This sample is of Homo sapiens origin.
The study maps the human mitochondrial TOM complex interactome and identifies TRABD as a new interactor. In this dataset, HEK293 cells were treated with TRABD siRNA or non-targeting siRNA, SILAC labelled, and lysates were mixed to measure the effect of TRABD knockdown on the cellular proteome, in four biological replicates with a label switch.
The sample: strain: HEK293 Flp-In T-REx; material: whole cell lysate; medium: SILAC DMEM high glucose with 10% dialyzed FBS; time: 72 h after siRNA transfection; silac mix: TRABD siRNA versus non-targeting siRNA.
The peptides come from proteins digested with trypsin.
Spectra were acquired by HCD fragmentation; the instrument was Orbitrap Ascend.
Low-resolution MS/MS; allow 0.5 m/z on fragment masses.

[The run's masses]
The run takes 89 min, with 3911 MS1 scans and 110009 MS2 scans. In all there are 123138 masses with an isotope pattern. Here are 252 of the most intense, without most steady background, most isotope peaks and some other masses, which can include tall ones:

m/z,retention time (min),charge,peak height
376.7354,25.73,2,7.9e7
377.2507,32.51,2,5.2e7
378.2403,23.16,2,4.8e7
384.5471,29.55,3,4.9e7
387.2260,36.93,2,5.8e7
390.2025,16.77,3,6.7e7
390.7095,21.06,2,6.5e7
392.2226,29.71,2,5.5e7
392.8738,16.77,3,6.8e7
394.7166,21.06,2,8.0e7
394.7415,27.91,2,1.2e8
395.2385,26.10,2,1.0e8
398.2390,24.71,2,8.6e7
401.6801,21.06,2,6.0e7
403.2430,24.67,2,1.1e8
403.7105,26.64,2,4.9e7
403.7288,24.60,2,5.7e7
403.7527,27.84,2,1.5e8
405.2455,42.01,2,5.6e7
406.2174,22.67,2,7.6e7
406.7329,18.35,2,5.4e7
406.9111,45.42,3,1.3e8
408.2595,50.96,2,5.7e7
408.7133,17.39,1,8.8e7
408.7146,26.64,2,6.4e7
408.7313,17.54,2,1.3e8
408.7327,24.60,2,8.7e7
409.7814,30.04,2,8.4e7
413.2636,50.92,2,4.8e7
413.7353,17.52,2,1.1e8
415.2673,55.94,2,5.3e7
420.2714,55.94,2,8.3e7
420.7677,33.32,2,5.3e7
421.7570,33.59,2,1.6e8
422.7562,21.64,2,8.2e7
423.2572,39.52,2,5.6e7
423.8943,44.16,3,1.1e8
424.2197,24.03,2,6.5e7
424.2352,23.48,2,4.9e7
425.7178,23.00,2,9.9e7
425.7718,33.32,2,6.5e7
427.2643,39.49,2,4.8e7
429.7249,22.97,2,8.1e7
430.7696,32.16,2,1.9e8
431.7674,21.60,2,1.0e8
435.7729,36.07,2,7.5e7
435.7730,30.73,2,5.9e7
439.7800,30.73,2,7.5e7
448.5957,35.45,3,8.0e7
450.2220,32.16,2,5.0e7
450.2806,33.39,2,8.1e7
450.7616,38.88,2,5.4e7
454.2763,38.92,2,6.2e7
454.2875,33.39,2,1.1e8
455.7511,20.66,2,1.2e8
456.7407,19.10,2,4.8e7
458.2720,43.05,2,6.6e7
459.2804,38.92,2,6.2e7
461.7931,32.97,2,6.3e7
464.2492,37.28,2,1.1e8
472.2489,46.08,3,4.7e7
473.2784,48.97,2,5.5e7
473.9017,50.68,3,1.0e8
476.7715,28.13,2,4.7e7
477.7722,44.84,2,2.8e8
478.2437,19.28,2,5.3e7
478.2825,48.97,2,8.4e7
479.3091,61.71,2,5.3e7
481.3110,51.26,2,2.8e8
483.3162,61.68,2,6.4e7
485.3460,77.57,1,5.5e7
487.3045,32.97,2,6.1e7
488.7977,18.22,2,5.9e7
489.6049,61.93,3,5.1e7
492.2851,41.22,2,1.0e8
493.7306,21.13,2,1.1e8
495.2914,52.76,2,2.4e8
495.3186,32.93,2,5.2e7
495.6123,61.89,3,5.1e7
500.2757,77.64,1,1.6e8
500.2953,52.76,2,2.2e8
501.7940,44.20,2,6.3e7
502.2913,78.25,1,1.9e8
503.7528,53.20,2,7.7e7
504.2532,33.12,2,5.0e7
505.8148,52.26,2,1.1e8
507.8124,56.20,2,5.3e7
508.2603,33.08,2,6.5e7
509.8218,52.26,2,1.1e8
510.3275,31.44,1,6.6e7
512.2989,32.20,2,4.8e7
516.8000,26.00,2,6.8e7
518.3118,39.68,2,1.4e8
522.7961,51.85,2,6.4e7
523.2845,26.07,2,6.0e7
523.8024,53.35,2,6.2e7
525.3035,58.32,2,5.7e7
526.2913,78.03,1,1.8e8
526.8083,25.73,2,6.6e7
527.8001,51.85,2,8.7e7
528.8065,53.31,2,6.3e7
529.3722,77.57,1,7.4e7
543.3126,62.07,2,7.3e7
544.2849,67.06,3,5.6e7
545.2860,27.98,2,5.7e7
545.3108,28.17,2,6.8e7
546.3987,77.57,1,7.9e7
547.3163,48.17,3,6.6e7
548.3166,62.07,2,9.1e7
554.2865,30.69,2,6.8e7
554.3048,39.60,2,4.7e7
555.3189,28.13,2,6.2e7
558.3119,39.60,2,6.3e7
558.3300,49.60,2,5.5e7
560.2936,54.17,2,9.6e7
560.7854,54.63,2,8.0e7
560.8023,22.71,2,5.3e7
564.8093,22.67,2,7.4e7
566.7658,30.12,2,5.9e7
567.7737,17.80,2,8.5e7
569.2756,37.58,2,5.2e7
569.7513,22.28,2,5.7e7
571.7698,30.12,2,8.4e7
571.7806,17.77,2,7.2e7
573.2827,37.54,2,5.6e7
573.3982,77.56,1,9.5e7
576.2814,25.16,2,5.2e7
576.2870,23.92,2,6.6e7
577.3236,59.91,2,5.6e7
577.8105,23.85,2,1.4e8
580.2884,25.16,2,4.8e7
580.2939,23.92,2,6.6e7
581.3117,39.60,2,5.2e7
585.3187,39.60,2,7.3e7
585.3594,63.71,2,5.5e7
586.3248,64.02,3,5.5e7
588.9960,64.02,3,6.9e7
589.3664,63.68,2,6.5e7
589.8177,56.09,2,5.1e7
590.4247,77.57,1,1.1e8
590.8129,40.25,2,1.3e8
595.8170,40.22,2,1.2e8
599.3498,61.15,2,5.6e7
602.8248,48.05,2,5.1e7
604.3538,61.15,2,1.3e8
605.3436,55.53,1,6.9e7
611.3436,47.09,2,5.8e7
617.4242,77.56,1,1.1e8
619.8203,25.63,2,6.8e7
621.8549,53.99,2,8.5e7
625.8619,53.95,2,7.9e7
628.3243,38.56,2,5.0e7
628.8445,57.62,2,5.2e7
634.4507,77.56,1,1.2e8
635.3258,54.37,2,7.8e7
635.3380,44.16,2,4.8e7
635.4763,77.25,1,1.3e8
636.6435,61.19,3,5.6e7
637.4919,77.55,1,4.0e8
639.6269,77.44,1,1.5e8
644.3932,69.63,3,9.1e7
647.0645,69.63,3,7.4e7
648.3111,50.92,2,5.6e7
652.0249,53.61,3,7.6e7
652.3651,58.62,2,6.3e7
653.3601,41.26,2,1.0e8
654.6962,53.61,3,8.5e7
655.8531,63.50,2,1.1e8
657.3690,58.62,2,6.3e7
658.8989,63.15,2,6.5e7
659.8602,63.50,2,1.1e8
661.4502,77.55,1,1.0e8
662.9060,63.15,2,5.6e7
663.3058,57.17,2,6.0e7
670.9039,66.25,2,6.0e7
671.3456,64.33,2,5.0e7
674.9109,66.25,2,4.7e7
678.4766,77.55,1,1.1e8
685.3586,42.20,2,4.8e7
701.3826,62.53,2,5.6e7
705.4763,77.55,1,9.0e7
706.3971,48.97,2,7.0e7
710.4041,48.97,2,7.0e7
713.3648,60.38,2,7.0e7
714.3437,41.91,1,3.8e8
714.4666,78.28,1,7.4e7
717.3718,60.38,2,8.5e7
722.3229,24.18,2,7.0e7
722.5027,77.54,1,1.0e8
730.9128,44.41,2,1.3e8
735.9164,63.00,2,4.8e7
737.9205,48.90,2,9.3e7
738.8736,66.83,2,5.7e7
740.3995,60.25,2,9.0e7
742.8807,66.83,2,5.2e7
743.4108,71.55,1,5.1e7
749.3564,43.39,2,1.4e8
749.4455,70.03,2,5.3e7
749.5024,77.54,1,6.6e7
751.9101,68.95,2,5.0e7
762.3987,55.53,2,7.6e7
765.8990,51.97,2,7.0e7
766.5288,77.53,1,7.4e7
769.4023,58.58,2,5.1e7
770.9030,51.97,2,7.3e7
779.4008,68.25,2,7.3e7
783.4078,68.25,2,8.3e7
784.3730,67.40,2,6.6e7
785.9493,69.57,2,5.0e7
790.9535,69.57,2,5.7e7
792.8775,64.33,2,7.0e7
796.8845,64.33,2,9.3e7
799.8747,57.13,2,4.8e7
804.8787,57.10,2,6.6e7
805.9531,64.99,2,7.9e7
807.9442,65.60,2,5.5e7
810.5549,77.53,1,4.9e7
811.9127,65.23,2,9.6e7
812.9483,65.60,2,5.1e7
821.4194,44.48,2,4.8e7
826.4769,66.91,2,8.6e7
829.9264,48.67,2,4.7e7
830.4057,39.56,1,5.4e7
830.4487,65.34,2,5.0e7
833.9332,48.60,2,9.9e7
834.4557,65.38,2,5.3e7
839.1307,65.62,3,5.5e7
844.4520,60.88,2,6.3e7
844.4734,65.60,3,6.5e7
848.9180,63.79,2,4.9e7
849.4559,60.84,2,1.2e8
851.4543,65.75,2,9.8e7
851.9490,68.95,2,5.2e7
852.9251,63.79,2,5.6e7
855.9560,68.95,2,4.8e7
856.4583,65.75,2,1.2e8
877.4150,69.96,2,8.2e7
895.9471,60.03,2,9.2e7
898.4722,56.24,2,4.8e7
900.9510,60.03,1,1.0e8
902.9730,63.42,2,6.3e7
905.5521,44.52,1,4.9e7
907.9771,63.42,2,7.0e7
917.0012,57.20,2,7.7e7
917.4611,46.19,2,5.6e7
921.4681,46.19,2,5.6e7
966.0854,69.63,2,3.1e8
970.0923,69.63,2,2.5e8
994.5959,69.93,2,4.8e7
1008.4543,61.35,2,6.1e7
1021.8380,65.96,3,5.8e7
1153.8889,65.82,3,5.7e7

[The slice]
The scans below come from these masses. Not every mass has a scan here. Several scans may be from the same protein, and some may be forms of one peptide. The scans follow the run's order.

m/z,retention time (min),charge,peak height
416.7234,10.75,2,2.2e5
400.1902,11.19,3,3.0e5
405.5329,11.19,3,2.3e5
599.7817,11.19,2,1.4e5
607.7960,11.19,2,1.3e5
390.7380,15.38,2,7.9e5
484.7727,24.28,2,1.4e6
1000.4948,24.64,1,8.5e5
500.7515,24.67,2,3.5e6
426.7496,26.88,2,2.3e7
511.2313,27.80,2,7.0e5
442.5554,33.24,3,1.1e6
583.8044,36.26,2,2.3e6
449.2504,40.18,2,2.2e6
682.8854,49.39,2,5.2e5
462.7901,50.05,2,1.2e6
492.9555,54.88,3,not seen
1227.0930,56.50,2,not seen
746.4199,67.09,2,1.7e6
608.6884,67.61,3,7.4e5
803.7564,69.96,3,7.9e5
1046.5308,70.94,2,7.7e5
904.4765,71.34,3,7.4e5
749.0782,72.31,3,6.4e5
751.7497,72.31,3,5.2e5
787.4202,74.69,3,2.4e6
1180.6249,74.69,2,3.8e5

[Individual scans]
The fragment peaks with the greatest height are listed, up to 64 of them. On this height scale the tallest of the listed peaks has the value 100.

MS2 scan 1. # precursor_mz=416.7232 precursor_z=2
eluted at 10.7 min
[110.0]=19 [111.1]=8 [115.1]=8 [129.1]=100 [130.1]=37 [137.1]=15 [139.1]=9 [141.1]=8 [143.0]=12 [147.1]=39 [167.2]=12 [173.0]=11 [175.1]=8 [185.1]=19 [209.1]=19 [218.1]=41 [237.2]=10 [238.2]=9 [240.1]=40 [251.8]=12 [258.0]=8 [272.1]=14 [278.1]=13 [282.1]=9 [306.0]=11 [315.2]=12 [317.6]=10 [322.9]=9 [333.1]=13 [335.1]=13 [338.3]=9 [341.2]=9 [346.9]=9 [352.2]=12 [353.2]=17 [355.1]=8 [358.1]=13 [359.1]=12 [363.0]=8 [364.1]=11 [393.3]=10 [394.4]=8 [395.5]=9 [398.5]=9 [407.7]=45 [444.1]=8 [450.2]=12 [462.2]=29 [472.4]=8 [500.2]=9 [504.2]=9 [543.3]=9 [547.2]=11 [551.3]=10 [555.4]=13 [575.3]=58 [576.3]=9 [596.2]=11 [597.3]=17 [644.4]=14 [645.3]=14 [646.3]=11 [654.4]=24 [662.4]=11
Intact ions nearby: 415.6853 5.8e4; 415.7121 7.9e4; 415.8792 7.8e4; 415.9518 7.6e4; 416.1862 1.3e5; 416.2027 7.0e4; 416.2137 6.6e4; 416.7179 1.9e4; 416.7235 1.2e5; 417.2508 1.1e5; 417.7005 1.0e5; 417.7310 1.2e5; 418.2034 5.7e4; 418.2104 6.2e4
Assignment: EKIEDAK
Est. probability: 98%
Close rivals: -
Peak labels:
y1	147.1
y2	218.1
y4	462.2
y5	575.3
b4	500.2
y1-H2O	129.1
b2-H2O	240.1
b3-H2O	353.2
b5-H2O	597.3
a4	472.4
precursor-H2O(2+)	407.7
y5 M+1	576.3

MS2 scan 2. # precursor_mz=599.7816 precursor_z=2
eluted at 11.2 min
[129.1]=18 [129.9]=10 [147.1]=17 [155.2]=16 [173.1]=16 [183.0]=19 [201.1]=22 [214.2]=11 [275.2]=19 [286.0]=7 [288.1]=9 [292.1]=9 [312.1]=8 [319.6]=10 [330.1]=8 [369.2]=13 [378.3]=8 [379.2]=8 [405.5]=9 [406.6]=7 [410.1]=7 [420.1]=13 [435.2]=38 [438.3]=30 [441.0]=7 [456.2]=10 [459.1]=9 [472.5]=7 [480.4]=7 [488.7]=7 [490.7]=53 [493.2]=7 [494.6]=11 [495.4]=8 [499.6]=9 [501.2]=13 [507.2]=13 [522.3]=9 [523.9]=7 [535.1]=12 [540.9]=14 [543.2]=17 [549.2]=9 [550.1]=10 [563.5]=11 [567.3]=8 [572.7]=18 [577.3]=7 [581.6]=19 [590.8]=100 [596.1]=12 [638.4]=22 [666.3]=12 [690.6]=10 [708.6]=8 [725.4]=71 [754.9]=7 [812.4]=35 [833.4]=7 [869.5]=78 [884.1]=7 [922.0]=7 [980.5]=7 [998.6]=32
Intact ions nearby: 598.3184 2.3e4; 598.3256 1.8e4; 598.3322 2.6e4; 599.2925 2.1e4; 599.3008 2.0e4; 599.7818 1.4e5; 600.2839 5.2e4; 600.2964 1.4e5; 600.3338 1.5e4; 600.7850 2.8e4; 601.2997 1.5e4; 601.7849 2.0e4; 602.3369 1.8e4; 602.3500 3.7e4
Assignment: EAEGSSAEYKK
Est. probability: 99%
Close rivals: -
Peak labels:
y1	147.1
y2	275.2
y3	438.3
y4	567.3
y5	638.4
y5(2+)	319.6
y6	725.4
y7	812.4
y8	869.5
y8(2+)	435.2
y9	998.6
b2	201.1
b3	330.1
y1-H2O	129.1
y9-H2O	980.5
b2-H2O	183.0
b3-H2O	312.1
b4-H2O	369.2
b5-H2O	456.2
b6-H2O	543.2
a2	173.1
precursor-H2O(2+)	590.8

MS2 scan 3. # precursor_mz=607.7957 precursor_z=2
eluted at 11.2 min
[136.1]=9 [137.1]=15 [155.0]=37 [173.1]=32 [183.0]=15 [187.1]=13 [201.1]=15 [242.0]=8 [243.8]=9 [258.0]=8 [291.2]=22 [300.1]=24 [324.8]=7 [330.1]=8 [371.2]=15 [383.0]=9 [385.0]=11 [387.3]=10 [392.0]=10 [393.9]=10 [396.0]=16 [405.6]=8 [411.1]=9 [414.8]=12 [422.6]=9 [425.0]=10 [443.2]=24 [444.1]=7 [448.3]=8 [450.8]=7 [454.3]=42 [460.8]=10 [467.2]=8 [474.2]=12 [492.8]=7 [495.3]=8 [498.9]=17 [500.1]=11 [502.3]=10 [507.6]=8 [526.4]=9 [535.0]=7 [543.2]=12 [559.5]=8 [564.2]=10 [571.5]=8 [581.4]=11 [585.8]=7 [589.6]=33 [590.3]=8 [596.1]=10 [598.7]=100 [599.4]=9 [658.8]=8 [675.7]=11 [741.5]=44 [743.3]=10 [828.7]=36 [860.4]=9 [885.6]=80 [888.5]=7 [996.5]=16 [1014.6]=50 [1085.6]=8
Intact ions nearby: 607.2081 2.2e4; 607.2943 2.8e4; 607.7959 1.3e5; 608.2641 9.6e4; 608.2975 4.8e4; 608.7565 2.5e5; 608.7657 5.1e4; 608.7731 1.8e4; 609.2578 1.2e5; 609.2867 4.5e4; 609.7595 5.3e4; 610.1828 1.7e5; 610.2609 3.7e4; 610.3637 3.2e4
Compared with scan 2, the neutral mass is about 16.03 Da heavier. The peaks in common include that scan's b2 and b3. Moved by the same mass: that scan's y2 to 291.2, y3 to 454.3, y6 to 741.5, y7 to 828.7, y8 to 885.6.
Assignment: EAEGSSAEYK(+8.01)K(+8.01)
Est. probability: 99%
Close rivals: -
Peak labels:
y1	155.0
y2	291.2
y3	454.3
y6	741.5
y6(2+)	371.2
y7	828.7
y7(2+)	414.8
y8	885.6
y9	1014.6
y10	1085.6
b2	201.1
b3	330.1
b4	387.3
b5	474.2
y9-H2O	996.5
b2-H2O	183.0
b6-H2O	543.2
b8-H2O	743.3
a2	173.1
precursor-H2O(2+)	598.7
imm Y	136.1

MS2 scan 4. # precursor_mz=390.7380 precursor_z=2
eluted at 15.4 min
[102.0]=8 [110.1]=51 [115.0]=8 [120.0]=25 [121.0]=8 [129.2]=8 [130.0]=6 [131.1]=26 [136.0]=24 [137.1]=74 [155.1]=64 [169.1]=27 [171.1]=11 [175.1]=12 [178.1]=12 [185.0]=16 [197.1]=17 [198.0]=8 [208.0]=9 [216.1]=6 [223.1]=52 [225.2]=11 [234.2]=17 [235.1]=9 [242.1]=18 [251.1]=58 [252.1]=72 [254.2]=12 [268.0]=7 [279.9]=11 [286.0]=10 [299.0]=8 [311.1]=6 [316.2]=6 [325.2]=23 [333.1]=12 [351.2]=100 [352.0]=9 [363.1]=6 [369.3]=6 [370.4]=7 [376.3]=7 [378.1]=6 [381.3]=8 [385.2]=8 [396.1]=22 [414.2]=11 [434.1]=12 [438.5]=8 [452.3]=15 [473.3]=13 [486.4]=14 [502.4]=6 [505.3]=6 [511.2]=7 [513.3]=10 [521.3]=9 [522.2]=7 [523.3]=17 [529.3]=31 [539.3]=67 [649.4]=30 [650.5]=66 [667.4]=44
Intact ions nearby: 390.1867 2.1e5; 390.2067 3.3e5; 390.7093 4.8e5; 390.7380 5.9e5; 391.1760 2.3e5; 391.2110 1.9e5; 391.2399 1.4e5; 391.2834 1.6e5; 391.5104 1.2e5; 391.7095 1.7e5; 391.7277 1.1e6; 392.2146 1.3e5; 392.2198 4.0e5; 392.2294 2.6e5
Assignment: IQSTPVK(+8.01)
Est. probability: 99%
Close rivals: -
Peak labels:
y1	155.1
y2	254.2
y3	351.2
y4	452.3
y5	539.3
y6	667.4
b2	242.1
y1-H2O	137.1
y5-H2O	521.3
y6-H2O	649.4
b2-NH3	225.2
b3-H2O	311.1

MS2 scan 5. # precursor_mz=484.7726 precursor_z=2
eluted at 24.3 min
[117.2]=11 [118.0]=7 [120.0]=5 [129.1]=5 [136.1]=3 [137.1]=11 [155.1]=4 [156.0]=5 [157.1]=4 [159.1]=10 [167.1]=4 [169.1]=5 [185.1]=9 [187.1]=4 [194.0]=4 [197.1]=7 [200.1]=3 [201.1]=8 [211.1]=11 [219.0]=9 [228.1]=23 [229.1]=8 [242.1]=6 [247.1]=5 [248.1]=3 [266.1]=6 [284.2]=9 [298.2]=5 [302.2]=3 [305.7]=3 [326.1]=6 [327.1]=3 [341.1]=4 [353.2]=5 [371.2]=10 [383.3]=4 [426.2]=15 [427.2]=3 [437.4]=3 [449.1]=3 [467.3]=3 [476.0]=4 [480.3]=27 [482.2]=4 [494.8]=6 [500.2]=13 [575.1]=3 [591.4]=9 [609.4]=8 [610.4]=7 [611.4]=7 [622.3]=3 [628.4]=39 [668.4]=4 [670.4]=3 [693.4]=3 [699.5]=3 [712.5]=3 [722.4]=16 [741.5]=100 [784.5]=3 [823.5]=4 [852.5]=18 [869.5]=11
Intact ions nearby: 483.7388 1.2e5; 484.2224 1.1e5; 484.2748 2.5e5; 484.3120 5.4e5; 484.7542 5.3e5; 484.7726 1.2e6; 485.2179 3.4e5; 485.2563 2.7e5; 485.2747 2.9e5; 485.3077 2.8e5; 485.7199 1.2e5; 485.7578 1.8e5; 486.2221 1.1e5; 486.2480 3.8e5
Assignment: VQIQESVR(+10.01)
Est. probability: 99%
Close rivals: -
Peak labels:
y1	185.1
y2	284.2
y3	371.2
y4	500.2
y5	628.4
y6	741.5
y7	869.5
b2	228.1
b7	784.5
y1-H2O	167.1
y3-H2O	353.2
y4-H2O	482.2
y5-NH3	611.4
y7-NH3	852.5
y7-H2O(2+)	426.2
b2-NH3	211.1
b6-NH3	668.4
a2	200.1

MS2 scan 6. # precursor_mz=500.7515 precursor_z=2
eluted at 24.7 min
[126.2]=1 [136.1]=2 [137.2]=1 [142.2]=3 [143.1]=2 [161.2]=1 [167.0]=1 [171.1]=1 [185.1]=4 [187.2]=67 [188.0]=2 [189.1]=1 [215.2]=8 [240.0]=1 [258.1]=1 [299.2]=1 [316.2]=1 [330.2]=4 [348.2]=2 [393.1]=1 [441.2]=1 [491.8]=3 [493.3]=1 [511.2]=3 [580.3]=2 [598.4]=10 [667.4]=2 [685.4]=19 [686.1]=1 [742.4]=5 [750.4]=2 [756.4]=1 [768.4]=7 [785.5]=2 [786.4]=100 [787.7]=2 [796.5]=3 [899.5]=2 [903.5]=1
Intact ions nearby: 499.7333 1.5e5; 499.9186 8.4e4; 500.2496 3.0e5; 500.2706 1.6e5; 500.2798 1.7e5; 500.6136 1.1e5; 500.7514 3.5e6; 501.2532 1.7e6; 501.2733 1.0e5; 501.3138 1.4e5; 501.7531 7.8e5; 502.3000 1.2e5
Assignment: TITSSYYR(+10.01)
Est. probability: 99%
Close rivals: -
Peak labels:
y1	185.1
y2	348.2
y3	511.2
y4	598.4
y5	685.4
y6	786.4
b2	215.2
y2-H2O	330.2
y6-H2O	768.4
a2	187.2
precursor-H2O(2+)	491.8
imm Y	136.1

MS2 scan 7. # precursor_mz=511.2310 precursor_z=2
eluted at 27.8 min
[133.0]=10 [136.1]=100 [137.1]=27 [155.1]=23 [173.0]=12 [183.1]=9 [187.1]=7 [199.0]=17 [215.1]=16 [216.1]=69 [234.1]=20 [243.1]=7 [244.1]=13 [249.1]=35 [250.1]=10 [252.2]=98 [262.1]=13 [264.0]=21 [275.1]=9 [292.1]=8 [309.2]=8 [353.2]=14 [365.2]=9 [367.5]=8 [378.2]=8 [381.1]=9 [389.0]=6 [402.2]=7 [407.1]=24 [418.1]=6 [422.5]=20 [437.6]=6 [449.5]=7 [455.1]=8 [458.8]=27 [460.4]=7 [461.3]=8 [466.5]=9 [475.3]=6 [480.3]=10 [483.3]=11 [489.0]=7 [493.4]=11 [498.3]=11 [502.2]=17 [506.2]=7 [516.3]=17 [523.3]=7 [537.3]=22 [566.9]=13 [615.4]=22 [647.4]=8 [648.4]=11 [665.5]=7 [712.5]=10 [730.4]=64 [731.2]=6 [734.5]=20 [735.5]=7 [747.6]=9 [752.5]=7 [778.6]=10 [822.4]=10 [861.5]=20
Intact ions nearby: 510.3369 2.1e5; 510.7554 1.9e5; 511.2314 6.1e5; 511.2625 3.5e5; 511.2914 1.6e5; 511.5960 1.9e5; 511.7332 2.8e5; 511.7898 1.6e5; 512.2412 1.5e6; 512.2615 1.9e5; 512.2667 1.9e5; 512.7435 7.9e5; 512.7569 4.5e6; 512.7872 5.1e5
Assignment: C(+57.02)MDVYTPK(+8.01)
Est. probability: 99%
Close rivals: -
Peak labels:
y1	155.1
y2	252.2
y3	353.2
y4	516.3
y5	615.4
y6	730.4
y7	861.5
b2	292.1
b3	407.1
b4	506.2
y2-H2O	234.1
y4-H2O	498.3
b3-H2O	389.0
a1	133.0
precursor-H2O(2+)	502.2
imm Y	136.1
y6 M+1	731.2

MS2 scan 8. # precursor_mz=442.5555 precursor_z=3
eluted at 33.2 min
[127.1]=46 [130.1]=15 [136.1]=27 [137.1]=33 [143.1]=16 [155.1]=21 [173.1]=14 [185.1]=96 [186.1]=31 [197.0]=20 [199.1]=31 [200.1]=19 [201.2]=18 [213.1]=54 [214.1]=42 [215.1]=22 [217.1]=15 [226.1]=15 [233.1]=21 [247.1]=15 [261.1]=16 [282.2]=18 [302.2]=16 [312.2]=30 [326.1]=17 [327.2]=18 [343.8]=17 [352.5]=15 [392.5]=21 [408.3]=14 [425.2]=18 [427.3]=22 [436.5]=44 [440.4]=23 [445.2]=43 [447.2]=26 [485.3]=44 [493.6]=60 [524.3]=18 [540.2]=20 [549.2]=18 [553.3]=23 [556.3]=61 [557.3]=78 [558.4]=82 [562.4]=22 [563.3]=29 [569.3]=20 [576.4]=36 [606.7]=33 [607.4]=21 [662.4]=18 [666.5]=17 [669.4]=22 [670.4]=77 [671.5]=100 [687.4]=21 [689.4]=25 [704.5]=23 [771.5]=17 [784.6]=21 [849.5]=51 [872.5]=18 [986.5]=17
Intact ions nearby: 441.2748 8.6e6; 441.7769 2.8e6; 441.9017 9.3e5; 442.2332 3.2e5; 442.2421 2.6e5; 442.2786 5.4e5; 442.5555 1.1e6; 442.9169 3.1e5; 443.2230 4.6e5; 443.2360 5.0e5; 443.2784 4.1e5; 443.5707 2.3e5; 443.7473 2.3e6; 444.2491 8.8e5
Assignment: LPEHC(+57.02)IEYVR(+10.01)
Est. probability: 99%
Close rivals: -
Peak labels:
y1	185.1
y3	447.2
y4	576.4
y5	689.4
y6	849.5
y6(2+)	425.2
y7	986.5
y7(2+)	493.6
y8(2+)	558.4
y9(2+)	606.7
b7(2+)	440.4
b9-H2O(2+)	562.4
a3	312.2
imm Y	136.1

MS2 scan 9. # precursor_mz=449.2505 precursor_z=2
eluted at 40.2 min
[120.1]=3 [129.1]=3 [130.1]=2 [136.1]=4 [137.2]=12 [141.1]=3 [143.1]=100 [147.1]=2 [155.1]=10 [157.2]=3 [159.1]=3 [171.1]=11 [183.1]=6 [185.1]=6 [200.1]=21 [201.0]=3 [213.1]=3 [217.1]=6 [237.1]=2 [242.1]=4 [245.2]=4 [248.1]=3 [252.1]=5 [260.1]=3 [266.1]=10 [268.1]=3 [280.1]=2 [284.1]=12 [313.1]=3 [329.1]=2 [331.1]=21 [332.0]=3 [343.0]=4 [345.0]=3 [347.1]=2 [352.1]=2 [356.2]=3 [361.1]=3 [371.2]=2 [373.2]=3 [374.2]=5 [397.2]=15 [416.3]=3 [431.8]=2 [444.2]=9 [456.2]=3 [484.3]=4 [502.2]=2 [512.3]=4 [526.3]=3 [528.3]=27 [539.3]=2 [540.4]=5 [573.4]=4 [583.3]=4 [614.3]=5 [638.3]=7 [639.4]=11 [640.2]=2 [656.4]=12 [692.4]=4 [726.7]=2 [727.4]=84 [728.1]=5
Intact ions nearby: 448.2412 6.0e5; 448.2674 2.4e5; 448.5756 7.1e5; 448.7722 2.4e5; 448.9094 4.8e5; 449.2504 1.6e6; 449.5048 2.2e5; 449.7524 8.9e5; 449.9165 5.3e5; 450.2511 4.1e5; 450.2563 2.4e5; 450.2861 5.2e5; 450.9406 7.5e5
Assignment: GIAQMLEK(+8.01)
Est. probability: 99%
Close rivals: -
Peak labels:
y1	155.1
y2	284.1
y3	397.2
y4	528.3
y5	656.4
y6	727.4
b2	171.1
b3	242.1
b6	614.3
y1-H2O	137.2
y2-H2O	266.1
y5-H2O	638.3
y5-NH3	639.4
b4-H2O	352.1
b5-NH3	484.3
a2	143.1
y5-NH3 M+1	640.2

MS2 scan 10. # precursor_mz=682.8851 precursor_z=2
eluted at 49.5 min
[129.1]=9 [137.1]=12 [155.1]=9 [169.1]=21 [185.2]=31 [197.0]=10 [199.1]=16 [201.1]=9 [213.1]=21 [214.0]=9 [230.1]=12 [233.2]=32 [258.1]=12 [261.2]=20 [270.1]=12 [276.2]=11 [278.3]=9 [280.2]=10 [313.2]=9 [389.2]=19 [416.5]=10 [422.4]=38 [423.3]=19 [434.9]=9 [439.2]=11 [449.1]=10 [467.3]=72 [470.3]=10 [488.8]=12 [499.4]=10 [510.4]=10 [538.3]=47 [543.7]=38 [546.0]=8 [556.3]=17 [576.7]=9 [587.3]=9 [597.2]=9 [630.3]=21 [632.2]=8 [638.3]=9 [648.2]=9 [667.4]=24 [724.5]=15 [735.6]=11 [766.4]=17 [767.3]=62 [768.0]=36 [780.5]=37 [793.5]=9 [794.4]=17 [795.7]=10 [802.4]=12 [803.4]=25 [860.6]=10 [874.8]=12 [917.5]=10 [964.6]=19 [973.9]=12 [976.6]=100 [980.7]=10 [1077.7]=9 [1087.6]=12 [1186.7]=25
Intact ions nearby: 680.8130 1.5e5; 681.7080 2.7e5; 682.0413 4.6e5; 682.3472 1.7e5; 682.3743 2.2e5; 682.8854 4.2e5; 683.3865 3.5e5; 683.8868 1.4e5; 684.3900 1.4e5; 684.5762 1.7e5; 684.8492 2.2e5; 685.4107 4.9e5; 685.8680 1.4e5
Assignment: IFQPVIEAPGASK(+8.01)
Est. probability: 99%
Close rivals: -
Peak labels:
y1	155.1
y3	313.2
y5	467.3
y6	538.3
y7	667.4
y8	780.5
y10	976.6
y10(2+)	488.8
b2	261.2
b3	389.2
y1-H2O	137.1
y11-NH3	1087.6
a2	233.2

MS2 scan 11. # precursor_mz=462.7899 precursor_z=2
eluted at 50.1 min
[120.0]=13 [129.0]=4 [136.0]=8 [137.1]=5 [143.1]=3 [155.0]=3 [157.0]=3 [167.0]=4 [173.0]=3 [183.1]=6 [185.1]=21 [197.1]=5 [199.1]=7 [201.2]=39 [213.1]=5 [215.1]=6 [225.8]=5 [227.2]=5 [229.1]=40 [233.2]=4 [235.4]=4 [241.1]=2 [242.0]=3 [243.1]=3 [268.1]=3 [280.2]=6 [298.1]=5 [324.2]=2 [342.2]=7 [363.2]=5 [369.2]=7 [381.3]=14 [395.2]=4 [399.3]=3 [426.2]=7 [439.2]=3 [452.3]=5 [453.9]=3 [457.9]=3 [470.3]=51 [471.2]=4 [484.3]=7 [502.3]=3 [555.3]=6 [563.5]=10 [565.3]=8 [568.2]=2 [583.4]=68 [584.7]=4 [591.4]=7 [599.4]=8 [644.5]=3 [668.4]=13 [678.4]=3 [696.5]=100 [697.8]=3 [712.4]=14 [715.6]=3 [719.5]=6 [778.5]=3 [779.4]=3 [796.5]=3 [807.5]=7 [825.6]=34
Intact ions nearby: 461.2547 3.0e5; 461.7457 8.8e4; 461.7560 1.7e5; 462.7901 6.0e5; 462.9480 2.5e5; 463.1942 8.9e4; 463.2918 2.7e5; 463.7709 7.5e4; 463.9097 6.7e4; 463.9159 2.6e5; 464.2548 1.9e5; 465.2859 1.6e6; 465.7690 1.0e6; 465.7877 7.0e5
Assignment: VEILTALR(+10.01)
Est. probability: 99%
Close rivals: -
Peak labels:
y1	185.1
y2	298.1
y3	369.2
y4	470.3
y5	583.4
y6	696.5
y7	825.6
b2	229.1
b3	342.2
y2-H2O	280.2
y4-H2O	452.3
y6-H2O	678.4
y7-H2O	807.5
b3-H2O	324.2
a2	201.2
a6	599.4
a7	712.4
y4 M+1	471.2

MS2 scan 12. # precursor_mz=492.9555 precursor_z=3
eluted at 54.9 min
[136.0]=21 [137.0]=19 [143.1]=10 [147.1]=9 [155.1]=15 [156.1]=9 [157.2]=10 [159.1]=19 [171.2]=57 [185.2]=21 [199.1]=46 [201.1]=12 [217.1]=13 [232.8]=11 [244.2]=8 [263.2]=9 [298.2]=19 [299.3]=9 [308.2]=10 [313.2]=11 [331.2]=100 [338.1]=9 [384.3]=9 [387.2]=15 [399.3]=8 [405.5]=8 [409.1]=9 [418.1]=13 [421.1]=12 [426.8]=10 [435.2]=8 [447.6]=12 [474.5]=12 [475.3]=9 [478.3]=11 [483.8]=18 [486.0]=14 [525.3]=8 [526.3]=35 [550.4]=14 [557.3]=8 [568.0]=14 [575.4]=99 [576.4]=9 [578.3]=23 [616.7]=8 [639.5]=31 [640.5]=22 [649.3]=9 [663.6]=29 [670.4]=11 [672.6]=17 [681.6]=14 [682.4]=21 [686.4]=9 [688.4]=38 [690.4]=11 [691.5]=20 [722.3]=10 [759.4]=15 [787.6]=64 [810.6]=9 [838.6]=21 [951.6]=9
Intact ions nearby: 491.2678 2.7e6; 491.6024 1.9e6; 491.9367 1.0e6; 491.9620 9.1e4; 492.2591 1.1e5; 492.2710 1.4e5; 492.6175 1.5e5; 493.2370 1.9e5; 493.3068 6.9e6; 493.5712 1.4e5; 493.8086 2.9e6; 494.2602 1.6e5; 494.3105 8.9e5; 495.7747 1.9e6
Assignment: LSR(+10.01)PNIFILNNR(+10.01)
Est. probability: 99%
Close rivals: -
Peak labels:
y1	185.2
y4	526.3
y5	639.5
y11(2+)	682.4
b2	201.1
b4(2+)	232.8
b5	578.3
b6	691.5
b7	838.6
b8	951.6

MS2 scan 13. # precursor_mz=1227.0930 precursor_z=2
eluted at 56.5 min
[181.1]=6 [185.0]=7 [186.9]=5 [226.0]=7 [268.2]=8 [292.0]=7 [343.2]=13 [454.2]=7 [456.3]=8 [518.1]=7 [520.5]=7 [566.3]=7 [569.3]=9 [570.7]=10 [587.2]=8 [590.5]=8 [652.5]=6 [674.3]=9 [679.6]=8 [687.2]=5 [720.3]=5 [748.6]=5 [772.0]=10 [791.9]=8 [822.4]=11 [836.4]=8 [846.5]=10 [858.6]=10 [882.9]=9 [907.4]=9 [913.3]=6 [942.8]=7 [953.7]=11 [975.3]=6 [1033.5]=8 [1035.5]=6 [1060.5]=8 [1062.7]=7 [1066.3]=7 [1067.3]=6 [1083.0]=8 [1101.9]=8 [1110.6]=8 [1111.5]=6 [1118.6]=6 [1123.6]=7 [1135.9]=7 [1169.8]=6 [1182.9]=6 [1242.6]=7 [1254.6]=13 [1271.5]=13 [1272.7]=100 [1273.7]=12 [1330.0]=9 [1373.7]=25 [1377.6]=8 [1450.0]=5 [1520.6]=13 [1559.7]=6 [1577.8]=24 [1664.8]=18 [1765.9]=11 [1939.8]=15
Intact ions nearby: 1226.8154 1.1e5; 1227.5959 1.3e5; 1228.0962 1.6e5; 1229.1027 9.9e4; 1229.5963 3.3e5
Assignment: ATLVESSTSGFTPGGGGSSVSMIASR(+10.01)
Est. probability: 99%
Close rivals: -
Peak labels:
y1	185.0
y3	343.2
y4	456.3
y5	587.2
y6	674.3
y12	1118.6
y14	1272.7
y15	1373.7
y15(2+)	687.2
y16	1520.6
y17	1577.8
y18	1664.8
y19	1765.9
y21	1939.8
y5-H2O	569.3
y14-H2O	1254.6
y17-H2O	1559.7
b3-H2O	268.2
b9-H2O	858.6
b11-H2O	1062.7
y14 M+1	1273.7

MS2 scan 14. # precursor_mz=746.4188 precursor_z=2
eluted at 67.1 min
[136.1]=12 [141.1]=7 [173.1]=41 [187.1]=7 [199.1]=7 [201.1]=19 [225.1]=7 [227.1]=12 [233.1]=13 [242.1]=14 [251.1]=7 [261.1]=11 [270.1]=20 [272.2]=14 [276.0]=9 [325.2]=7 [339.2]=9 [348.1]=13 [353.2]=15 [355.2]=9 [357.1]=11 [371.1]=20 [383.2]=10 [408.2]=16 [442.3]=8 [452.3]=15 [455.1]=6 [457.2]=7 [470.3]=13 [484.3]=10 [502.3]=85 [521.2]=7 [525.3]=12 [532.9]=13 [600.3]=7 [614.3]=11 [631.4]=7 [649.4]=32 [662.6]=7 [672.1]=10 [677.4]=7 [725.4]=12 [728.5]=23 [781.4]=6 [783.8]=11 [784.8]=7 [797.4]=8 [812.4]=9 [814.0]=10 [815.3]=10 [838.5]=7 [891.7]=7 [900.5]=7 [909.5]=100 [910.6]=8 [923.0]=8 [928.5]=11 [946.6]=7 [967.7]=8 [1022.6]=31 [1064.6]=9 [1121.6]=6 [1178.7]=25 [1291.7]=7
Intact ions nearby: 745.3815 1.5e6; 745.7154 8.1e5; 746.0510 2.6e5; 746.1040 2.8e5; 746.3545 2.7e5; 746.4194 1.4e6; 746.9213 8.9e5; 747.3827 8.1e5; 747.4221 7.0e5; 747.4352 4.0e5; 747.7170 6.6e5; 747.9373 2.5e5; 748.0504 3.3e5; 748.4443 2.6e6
Assignment: SIIGVIPYFPYSK(+8.01)
Est. probability: 99%
Close rivals: -
Peak labels:
y2	242.1
y4	502.3
y5	649.4
y6	812.4
y7	909.5
y8	1022.6
y9	1121.6
y10	1178.7
y11	1291.7
b2	201.1
b4	371.1
b5	470.3
y2-NH3	225.1
y4-H2O	484.3
y5-H2O	631.4
b4-H2O	353.2
b5-H2O	452.3
b7-H2O	662.6
a2	173.1
a5	442.3
imm Y	136.1
y7 M+1	910.6

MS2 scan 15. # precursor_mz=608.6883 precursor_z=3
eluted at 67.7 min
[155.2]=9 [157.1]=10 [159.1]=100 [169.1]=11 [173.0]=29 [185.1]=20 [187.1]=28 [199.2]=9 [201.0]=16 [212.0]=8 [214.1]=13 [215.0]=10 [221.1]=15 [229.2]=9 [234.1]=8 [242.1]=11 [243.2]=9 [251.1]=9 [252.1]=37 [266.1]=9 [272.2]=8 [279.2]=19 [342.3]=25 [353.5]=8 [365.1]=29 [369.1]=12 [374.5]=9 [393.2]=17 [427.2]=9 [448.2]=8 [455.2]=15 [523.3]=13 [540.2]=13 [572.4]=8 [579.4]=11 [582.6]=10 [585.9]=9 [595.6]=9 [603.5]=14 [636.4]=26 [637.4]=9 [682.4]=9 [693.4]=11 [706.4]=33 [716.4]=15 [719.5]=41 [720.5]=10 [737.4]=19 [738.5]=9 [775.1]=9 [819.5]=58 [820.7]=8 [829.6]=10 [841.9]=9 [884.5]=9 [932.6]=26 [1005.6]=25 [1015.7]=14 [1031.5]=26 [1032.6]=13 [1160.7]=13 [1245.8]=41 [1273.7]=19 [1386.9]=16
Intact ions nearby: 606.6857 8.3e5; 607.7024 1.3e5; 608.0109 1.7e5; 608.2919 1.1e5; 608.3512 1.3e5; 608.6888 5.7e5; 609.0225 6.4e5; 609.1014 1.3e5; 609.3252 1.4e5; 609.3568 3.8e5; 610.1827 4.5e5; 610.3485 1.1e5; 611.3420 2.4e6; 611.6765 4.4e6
Assignment: SVAAIHPSLEIPMLIPK(+8.01)
Est. probability: 90%
Close rivals: -
Peak labels:
y1	155.2
y2	252.1
y3	365.1
y6	706.4
y7	819.5
y11	1245.8
b2	187.1
b6	579.4
b10	1005.6
y14-H2O(2+)	775.1
b2-H2O	169.1
a2	159.1
y7 M+1	820.7

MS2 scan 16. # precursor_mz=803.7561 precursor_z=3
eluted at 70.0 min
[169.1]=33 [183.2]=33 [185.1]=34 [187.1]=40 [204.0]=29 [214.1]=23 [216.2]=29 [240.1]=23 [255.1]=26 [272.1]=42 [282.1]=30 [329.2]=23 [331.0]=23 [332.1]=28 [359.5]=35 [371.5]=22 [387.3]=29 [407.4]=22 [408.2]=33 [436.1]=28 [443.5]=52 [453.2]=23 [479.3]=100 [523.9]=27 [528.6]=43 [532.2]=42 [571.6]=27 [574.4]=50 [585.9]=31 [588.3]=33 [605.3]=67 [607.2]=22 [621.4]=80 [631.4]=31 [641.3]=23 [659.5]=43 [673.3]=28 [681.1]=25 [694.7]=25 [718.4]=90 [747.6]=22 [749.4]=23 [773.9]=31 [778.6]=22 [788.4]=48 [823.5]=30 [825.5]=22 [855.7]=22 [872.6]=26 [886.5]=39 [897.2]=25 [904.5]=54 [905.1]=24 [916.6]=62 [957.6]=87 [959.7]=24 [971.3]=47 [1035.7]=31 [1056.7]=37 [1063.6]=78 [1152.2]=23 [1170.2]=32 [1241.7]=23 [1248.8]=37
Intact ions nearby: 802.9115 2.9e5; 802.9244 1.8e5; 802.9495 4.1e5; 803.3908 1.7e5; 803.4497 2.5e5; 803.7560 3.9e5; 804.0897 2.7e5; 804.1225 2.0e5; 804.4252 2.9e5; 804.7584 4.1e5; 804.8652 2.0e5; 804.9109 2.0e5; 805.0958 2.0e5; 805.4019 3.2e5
Assignment: (+57.02)-HLVMGDIPAAVNAFQEAASLLGK
Est. probability: 25%
Close rivals: H(+57.02)LVMGDIPAAVNAFQEAASLLGK (5%); anything else (70%)
Peak labels for the leading candidate:
y6	588.3
y7	659.5
y8	788.4
y9	916.6
y10	1063.6
y12	1248.8
b3	407.4
b7	823.5
b14(2+)	747.6
y2 or b3(2+)	204.0

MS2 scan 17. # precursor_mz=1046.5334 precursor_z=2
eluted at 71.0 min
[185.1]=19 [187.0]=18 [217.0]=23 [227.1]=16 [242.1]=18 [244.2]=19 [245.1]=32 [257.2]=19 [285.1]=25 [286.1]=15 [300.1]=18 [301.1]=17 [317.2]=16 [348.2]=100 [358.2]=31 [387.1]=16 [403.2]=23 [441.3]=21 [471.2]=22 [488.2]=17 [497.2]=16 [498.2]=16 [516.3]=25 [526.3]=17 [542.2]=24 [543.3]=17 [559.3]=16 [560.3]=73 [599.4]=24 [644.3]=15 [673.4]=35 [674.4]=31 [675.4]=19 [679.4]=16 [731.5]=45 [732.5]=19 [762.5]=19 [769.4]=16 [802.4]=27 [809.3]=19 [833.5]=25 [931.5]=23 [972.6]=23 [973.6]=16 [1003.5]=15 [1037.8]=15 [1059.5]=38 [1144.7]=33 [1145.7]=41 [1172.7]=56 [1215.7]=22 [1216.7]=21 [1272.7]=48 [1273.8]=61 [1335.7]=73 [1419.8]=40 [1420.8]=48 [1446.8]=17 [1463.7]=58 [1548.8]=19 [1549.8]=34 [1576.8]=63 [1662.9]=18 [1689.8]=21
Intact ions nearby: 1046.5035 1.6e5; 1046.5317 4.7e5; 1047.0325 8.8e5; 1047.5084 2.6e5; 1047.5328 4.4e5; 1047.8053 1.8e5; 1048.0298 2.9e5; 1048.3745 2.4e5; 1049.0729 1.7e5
Assignment: ASPFLLQYIQEEIPDYR(+10.01)
Est. probability: 99%
Close rivals: -
Peak labels:
y1	185.1
y2	348.2
y4	560.3
y5	673.4
y6	802.4
y7	931.5
y8	1059.5
y9	1172.7
y10	1335.7
y11	1463.7
y12	1576.8
y13	1689.8
b4	403.2
b5	516.3
b12	1419.8
y4-H2O	542.2
y11-NH3	1446.8
b11-H2O	1272.7
precursor-H2O(2+)	1037.8

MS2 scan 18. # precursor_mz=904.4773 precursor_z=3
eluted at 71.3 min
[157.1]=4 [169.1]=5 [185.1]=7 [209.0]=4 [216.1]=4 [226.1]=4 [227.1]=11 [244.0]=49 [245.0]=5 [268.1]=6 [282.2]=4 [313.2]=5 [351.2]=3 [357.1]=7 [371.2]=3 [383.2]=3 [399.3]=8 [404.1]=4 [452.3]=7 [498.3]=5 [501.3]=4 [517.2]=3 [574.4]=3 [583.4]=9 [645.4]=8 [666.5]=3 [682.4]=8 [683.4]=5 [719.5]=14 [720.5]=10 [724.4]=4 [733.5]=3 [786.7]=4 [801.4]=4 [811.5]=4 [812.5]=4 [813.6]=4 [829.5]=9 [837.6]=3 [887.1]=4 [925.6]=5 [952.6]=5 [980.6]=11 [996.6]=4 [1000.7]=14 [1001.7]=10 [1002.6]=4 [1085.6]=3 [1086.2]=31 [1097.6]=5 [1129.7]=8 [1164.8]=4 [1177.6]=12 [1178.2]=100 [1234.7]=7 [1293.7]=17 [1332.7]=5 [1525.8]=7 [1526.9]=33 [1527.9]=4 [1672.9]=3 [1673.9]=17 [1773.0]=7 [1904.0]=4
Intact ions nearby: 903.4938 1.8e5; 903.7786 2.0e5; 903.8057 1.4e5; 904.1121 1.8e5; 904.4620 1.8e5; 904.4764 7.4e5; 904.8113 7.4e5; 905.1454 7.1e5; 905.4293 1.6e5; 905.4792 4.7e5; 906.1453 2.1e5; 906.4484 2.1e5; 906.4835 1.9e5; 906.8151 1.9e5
Assignment: DQIPSPGLMVFPK(+8.01)PVTALEYTFSR(+10.01)
Est. probability: 99%
Close rivals: -
Peak labels:
y1	185.1
y7	925.6
y8	996.6
y9	1097.6
y11	1293.7
y13	1526.9
y14	1673.9
y14(2+)	837.6
y15	1773.0
y15(2+)	887.1
y16	1904.0
y16(2+)	952.6
y19(2+)	1086.2
y20(2+)	1129.7
y21(2+)	1178.2
y22(2+)	1234.7
b2	244.0
b3	357.1
b2-H2O	226.1
b2-NH3	227.1
a2	216.1
y13 M+1	1527.9

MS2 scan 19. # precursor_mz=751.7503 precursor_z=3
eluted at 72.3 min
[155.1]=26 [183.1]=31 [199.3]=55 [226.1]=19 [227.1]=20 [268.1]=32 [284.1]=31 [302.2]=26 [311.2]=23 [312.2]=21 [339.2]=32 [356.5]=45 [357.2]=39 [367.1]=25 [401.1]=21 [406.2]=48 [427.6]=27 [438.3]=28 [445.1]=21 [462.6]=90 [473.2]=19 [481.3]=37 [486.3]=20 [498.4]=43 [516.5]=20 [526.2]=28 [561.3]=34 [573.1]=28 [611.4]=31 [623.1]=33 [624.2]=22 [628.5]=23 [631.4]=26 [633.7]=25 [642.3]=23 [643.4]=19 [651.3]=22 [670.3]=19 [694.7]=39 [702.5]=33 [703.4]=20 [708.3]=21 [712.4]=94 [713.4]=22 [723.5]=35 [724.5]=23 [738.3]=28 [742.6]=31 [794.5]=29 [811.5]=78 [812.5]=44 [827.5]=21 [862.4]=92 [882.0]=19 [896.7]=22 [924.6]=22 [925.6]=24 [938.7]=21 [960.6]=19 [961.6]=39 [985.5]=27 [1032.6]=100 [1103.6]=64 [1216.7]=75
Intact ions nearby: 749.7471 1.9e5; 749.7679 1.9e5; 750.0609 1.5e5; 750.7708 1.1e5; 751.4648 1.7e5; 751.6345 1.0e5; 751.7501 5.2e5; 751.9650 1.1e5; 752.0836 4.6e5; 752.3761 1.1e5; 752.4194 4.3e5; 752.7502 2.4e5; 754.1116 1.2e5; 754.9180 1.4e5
Assignment: IIPAVASTNAVIAAVC(+57.02)ATEVFK(+8.01)
Est. probability: 99%
Close rivals: -
Peak labels:
y1	155.1
y2	302.2
y5	631.4
y6	702.5
y7	862.4
y8	961.6
y8(2+)	481.3
y9	1032.6
y10	1103.6
y11	1216.7
b2	227.1
b13(2+)	611.4
a2	199.3

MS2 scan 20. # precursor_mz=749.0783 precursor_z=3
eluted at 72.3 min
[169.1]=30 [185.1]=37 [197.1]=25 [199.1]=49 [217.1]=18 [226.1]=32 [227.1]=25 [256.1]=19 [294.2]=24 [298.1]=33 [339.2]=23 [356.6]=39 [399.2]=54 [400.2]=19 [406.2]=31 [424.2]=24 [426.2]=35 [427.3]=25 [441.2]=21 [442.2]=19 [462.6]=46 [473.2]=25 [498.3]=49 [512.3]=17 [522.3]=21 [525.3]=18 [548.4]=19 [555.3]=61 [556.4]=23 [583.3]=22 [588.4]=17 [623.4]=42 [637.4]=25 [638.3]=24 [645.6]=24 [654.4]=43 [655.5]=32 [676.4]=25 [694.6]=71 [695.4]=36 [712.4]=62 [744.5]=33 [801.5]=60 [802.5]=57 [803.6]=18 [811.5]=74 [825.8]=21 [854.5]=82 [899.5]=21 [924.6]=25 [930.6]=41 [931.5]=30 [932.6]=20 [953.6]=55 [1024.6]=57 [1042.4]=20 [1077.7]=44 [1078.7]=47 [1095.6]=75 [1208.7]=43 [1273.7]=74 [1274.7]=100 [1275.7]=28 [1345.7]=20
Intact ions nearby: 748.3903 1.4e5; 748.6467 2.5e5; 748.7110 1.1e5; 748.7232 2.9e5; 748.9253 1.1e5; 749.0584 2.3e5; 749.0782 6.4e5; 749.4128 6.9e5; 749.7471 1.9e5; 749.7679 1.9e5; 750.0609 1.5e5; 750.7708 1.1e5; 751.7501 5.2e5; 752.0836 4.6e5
Against scan 19, this peptide measures about 8.02 Da lighter. Moved by the same mass: scan 19's y2 to 294.2, y5 to 623.4, y6 to 694.6, y7 to 854.5, y8 to 953.6.
Assignment: IIPAVASTNAVIAAVC(+57.02)ATEVFK
Est. probability: 99%
Close rivals: -
Peak labels:
y2	294.2
y4	522.3
y5	623.4
y6	694.6
y7	854.5
y8	953.6
y9	1024.6
y10	1095.6
y11	1208.7
y12(2+)	654.4
y6-H2O	676.4
y12-H2O(2+)	645.6
y10(2+) or b6-NH3	548.4
y6 M+1	695.4

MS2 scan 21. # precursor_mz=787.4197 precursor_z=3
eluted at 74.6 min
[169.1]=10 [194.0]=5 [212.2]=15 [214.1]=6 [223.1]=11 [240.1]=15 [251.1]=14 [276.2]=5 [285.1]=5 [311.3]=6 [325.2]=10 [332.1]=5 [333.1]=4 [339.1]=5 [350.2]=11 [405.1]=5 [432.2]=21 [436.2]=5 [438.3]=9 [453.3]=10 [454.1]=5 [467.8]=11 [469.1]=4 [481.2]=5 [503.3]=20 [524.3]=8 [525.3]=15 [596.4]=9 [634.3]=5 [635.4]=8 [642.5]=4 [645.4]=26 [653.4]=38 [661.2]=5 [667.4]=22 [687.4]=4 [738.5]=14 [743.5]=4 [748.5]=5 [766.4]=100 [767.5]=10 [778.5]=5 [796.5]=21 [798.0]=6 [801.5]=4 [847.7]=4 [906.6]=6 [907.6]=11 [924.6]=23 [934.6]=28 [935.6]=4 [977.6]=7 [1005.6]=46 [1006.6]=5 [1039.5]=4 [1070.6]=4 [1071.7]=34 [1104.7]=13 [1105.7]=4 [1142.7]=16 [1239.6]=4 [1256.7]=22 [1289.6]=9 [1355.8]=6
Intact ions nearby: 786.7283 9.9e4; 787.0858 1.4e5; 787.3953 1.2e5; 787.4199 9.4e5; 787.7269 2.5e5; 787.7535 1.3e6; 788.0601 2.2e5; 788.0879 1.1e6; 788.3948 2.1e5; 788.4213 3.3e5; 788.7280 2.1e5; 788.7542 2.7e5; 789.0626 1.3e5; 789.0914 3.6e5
Assignment: HLVMGDIPAAVNAFQEAASLLGK(+8.01)
Est. probability: 99%
Close rivals: -
Peak labels:
y2	212.2
y3	325.2
y4	438.3
y5	525.3
y6	596.4
y7	667.4
y8	796.5
y9	924.6
y10	1071.7
y11	1142.7
y12	1256.7
y13	1355.8
y16(2+)	798.0
b2	251.1
b3	350.2
b4	481.2
b6	653.4
b7	766.4
b8(2+)	432.2
b9	934.6
b9(2+)	467.8
b10	1005.6
b10(2+)	503.3
b11	1104.7
b13	1289.6
b13(2+)	645.4
b16(2+)	847.7
y8-H2O	778.5
y9-NH3	907.6
y12-NH3	1239.6
b6-H2O	635.4
b7-H2O	748.5
a2	223.1
a4	453.3
a7	738.5
b7 M+1	767.5
b9 M+1	935.6
b10 M+1	1006.6
b11 M+1	1105.7

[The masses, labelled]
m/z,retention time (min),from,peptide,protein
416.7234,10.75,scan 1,EKIEDAK,NASP
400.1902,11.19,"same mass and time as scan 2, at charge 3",EAEGSSAEYKK,NASP
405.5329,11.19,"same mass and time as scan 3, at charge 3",EAEGSSAEYK(+8.01)K(+8.01),NASP
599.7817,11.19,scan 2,EAEGSSAEYKK,NASP
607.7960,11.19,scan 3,EAEGSSAEYK(+8.01)K(+8.01),NASP
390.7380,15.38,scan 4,IQSTPVK(+8.01),RAB1A
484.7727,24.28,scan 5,VQIQESVR(+10.01),PRPSAP2
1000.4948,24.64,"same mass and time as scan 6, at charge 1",TITSSYYR(+10.01),RAB1A (or a close relative)
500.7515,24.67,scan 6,TITSSYYR(+10.01),RAB1A (or a close relative)
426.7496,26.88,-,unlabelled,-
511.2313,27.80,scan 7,C(+57.02)MDVYTPK(+8.01),CSNK2B
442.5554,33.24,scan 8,LPEHC(+57.02)IEYVR(+10.01),UBA3
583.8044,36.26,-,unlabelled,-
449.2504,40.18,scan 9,GIAQMLEK(+8.01),CSNK2B
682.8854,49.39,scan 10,IFQPVIEAPGASK(+8.01),DIDO1
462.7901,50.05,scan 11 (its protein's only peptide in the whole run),VEILTALR(+10.01),LZIC (rests on one peptide)
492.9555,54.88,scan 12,LSR(+10.01)PNIFILNNR(+10.01),MFN2
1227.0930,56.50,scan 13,ATLVESSTSGFTPGGGGSSVSMIASR(+10.01),NASP
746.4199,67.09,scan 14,SIIGVIPYFPYSK(+8.01),PRPSAP2
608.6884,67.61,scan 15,SVAAIHPSLEIPMLIPK(+8.01),PRPSAP2
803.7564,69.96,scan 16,(+57.02)-HLVMGDIPAAVNAFQEAASLLGK (only a guess),"NASP, if the peptide is right"
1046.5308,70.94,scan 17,ASPFLLQYIQEEIPDYR(+10.01),PRPSAP2
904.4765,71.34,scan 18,DQIPSPGLMVFPK(+8.01)PVTALEYTFSR(+10.01),ATP1B3
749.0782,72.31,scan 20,IIPAVASTNAVIAAVC(+57.02)ATEVFK,UBA3
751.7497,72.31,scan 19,IIPAVASTNAVIAAVC(+57.02)ATEVFK(+8.01),UBA3
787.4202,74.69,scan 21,HLVMGDIPAAVNAFQEAASLLGK(+8.01),NASP
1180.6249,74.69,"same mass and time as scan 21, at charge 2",HLVMGDIPAAVNAFQEAASLLGK(+8.01),NASP

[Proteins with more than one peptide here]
- Scans 1, 2, 3, 13 and 21: 4 peptides of Nuclear autoantigenic sperm protein (NASP, P49321). These scans cover residues 53-75, 627-637, 651-657 and 672-697 of its 788 residues. Scan 16 may belong here too.
- Scans 4 and 6: 2 peptides of Ras-related protein Rab-1A (RAB1A, P62820). These scans cover residues 75-82 and 192-198 of its 205 residues. 1 of the peptides could also come from a close relative.
- Scans 5, 14, 15 and 17: 4 peptides of Phosphoribosyl pyrophosphate synthase-associated protein 2 (PRPSAP2, O60256). These scans cover residues 61-68, 103-115, 165-181 and 233-249 of its 369 residues.
- Scans 7 and 9: 2 peptides of Casein kinase II subunit beta (CSNK2B, P67870). These scans cover residues 93-100 and 140-147 of its 215 residues.
- Scans 8, 19 and 20: 2 peptides of NEDD8-activating enzyme E1 catalytic subunit (UBA3, Q8TBC4). These scans cover residues 245-254 and 309-330 of its 463 residues.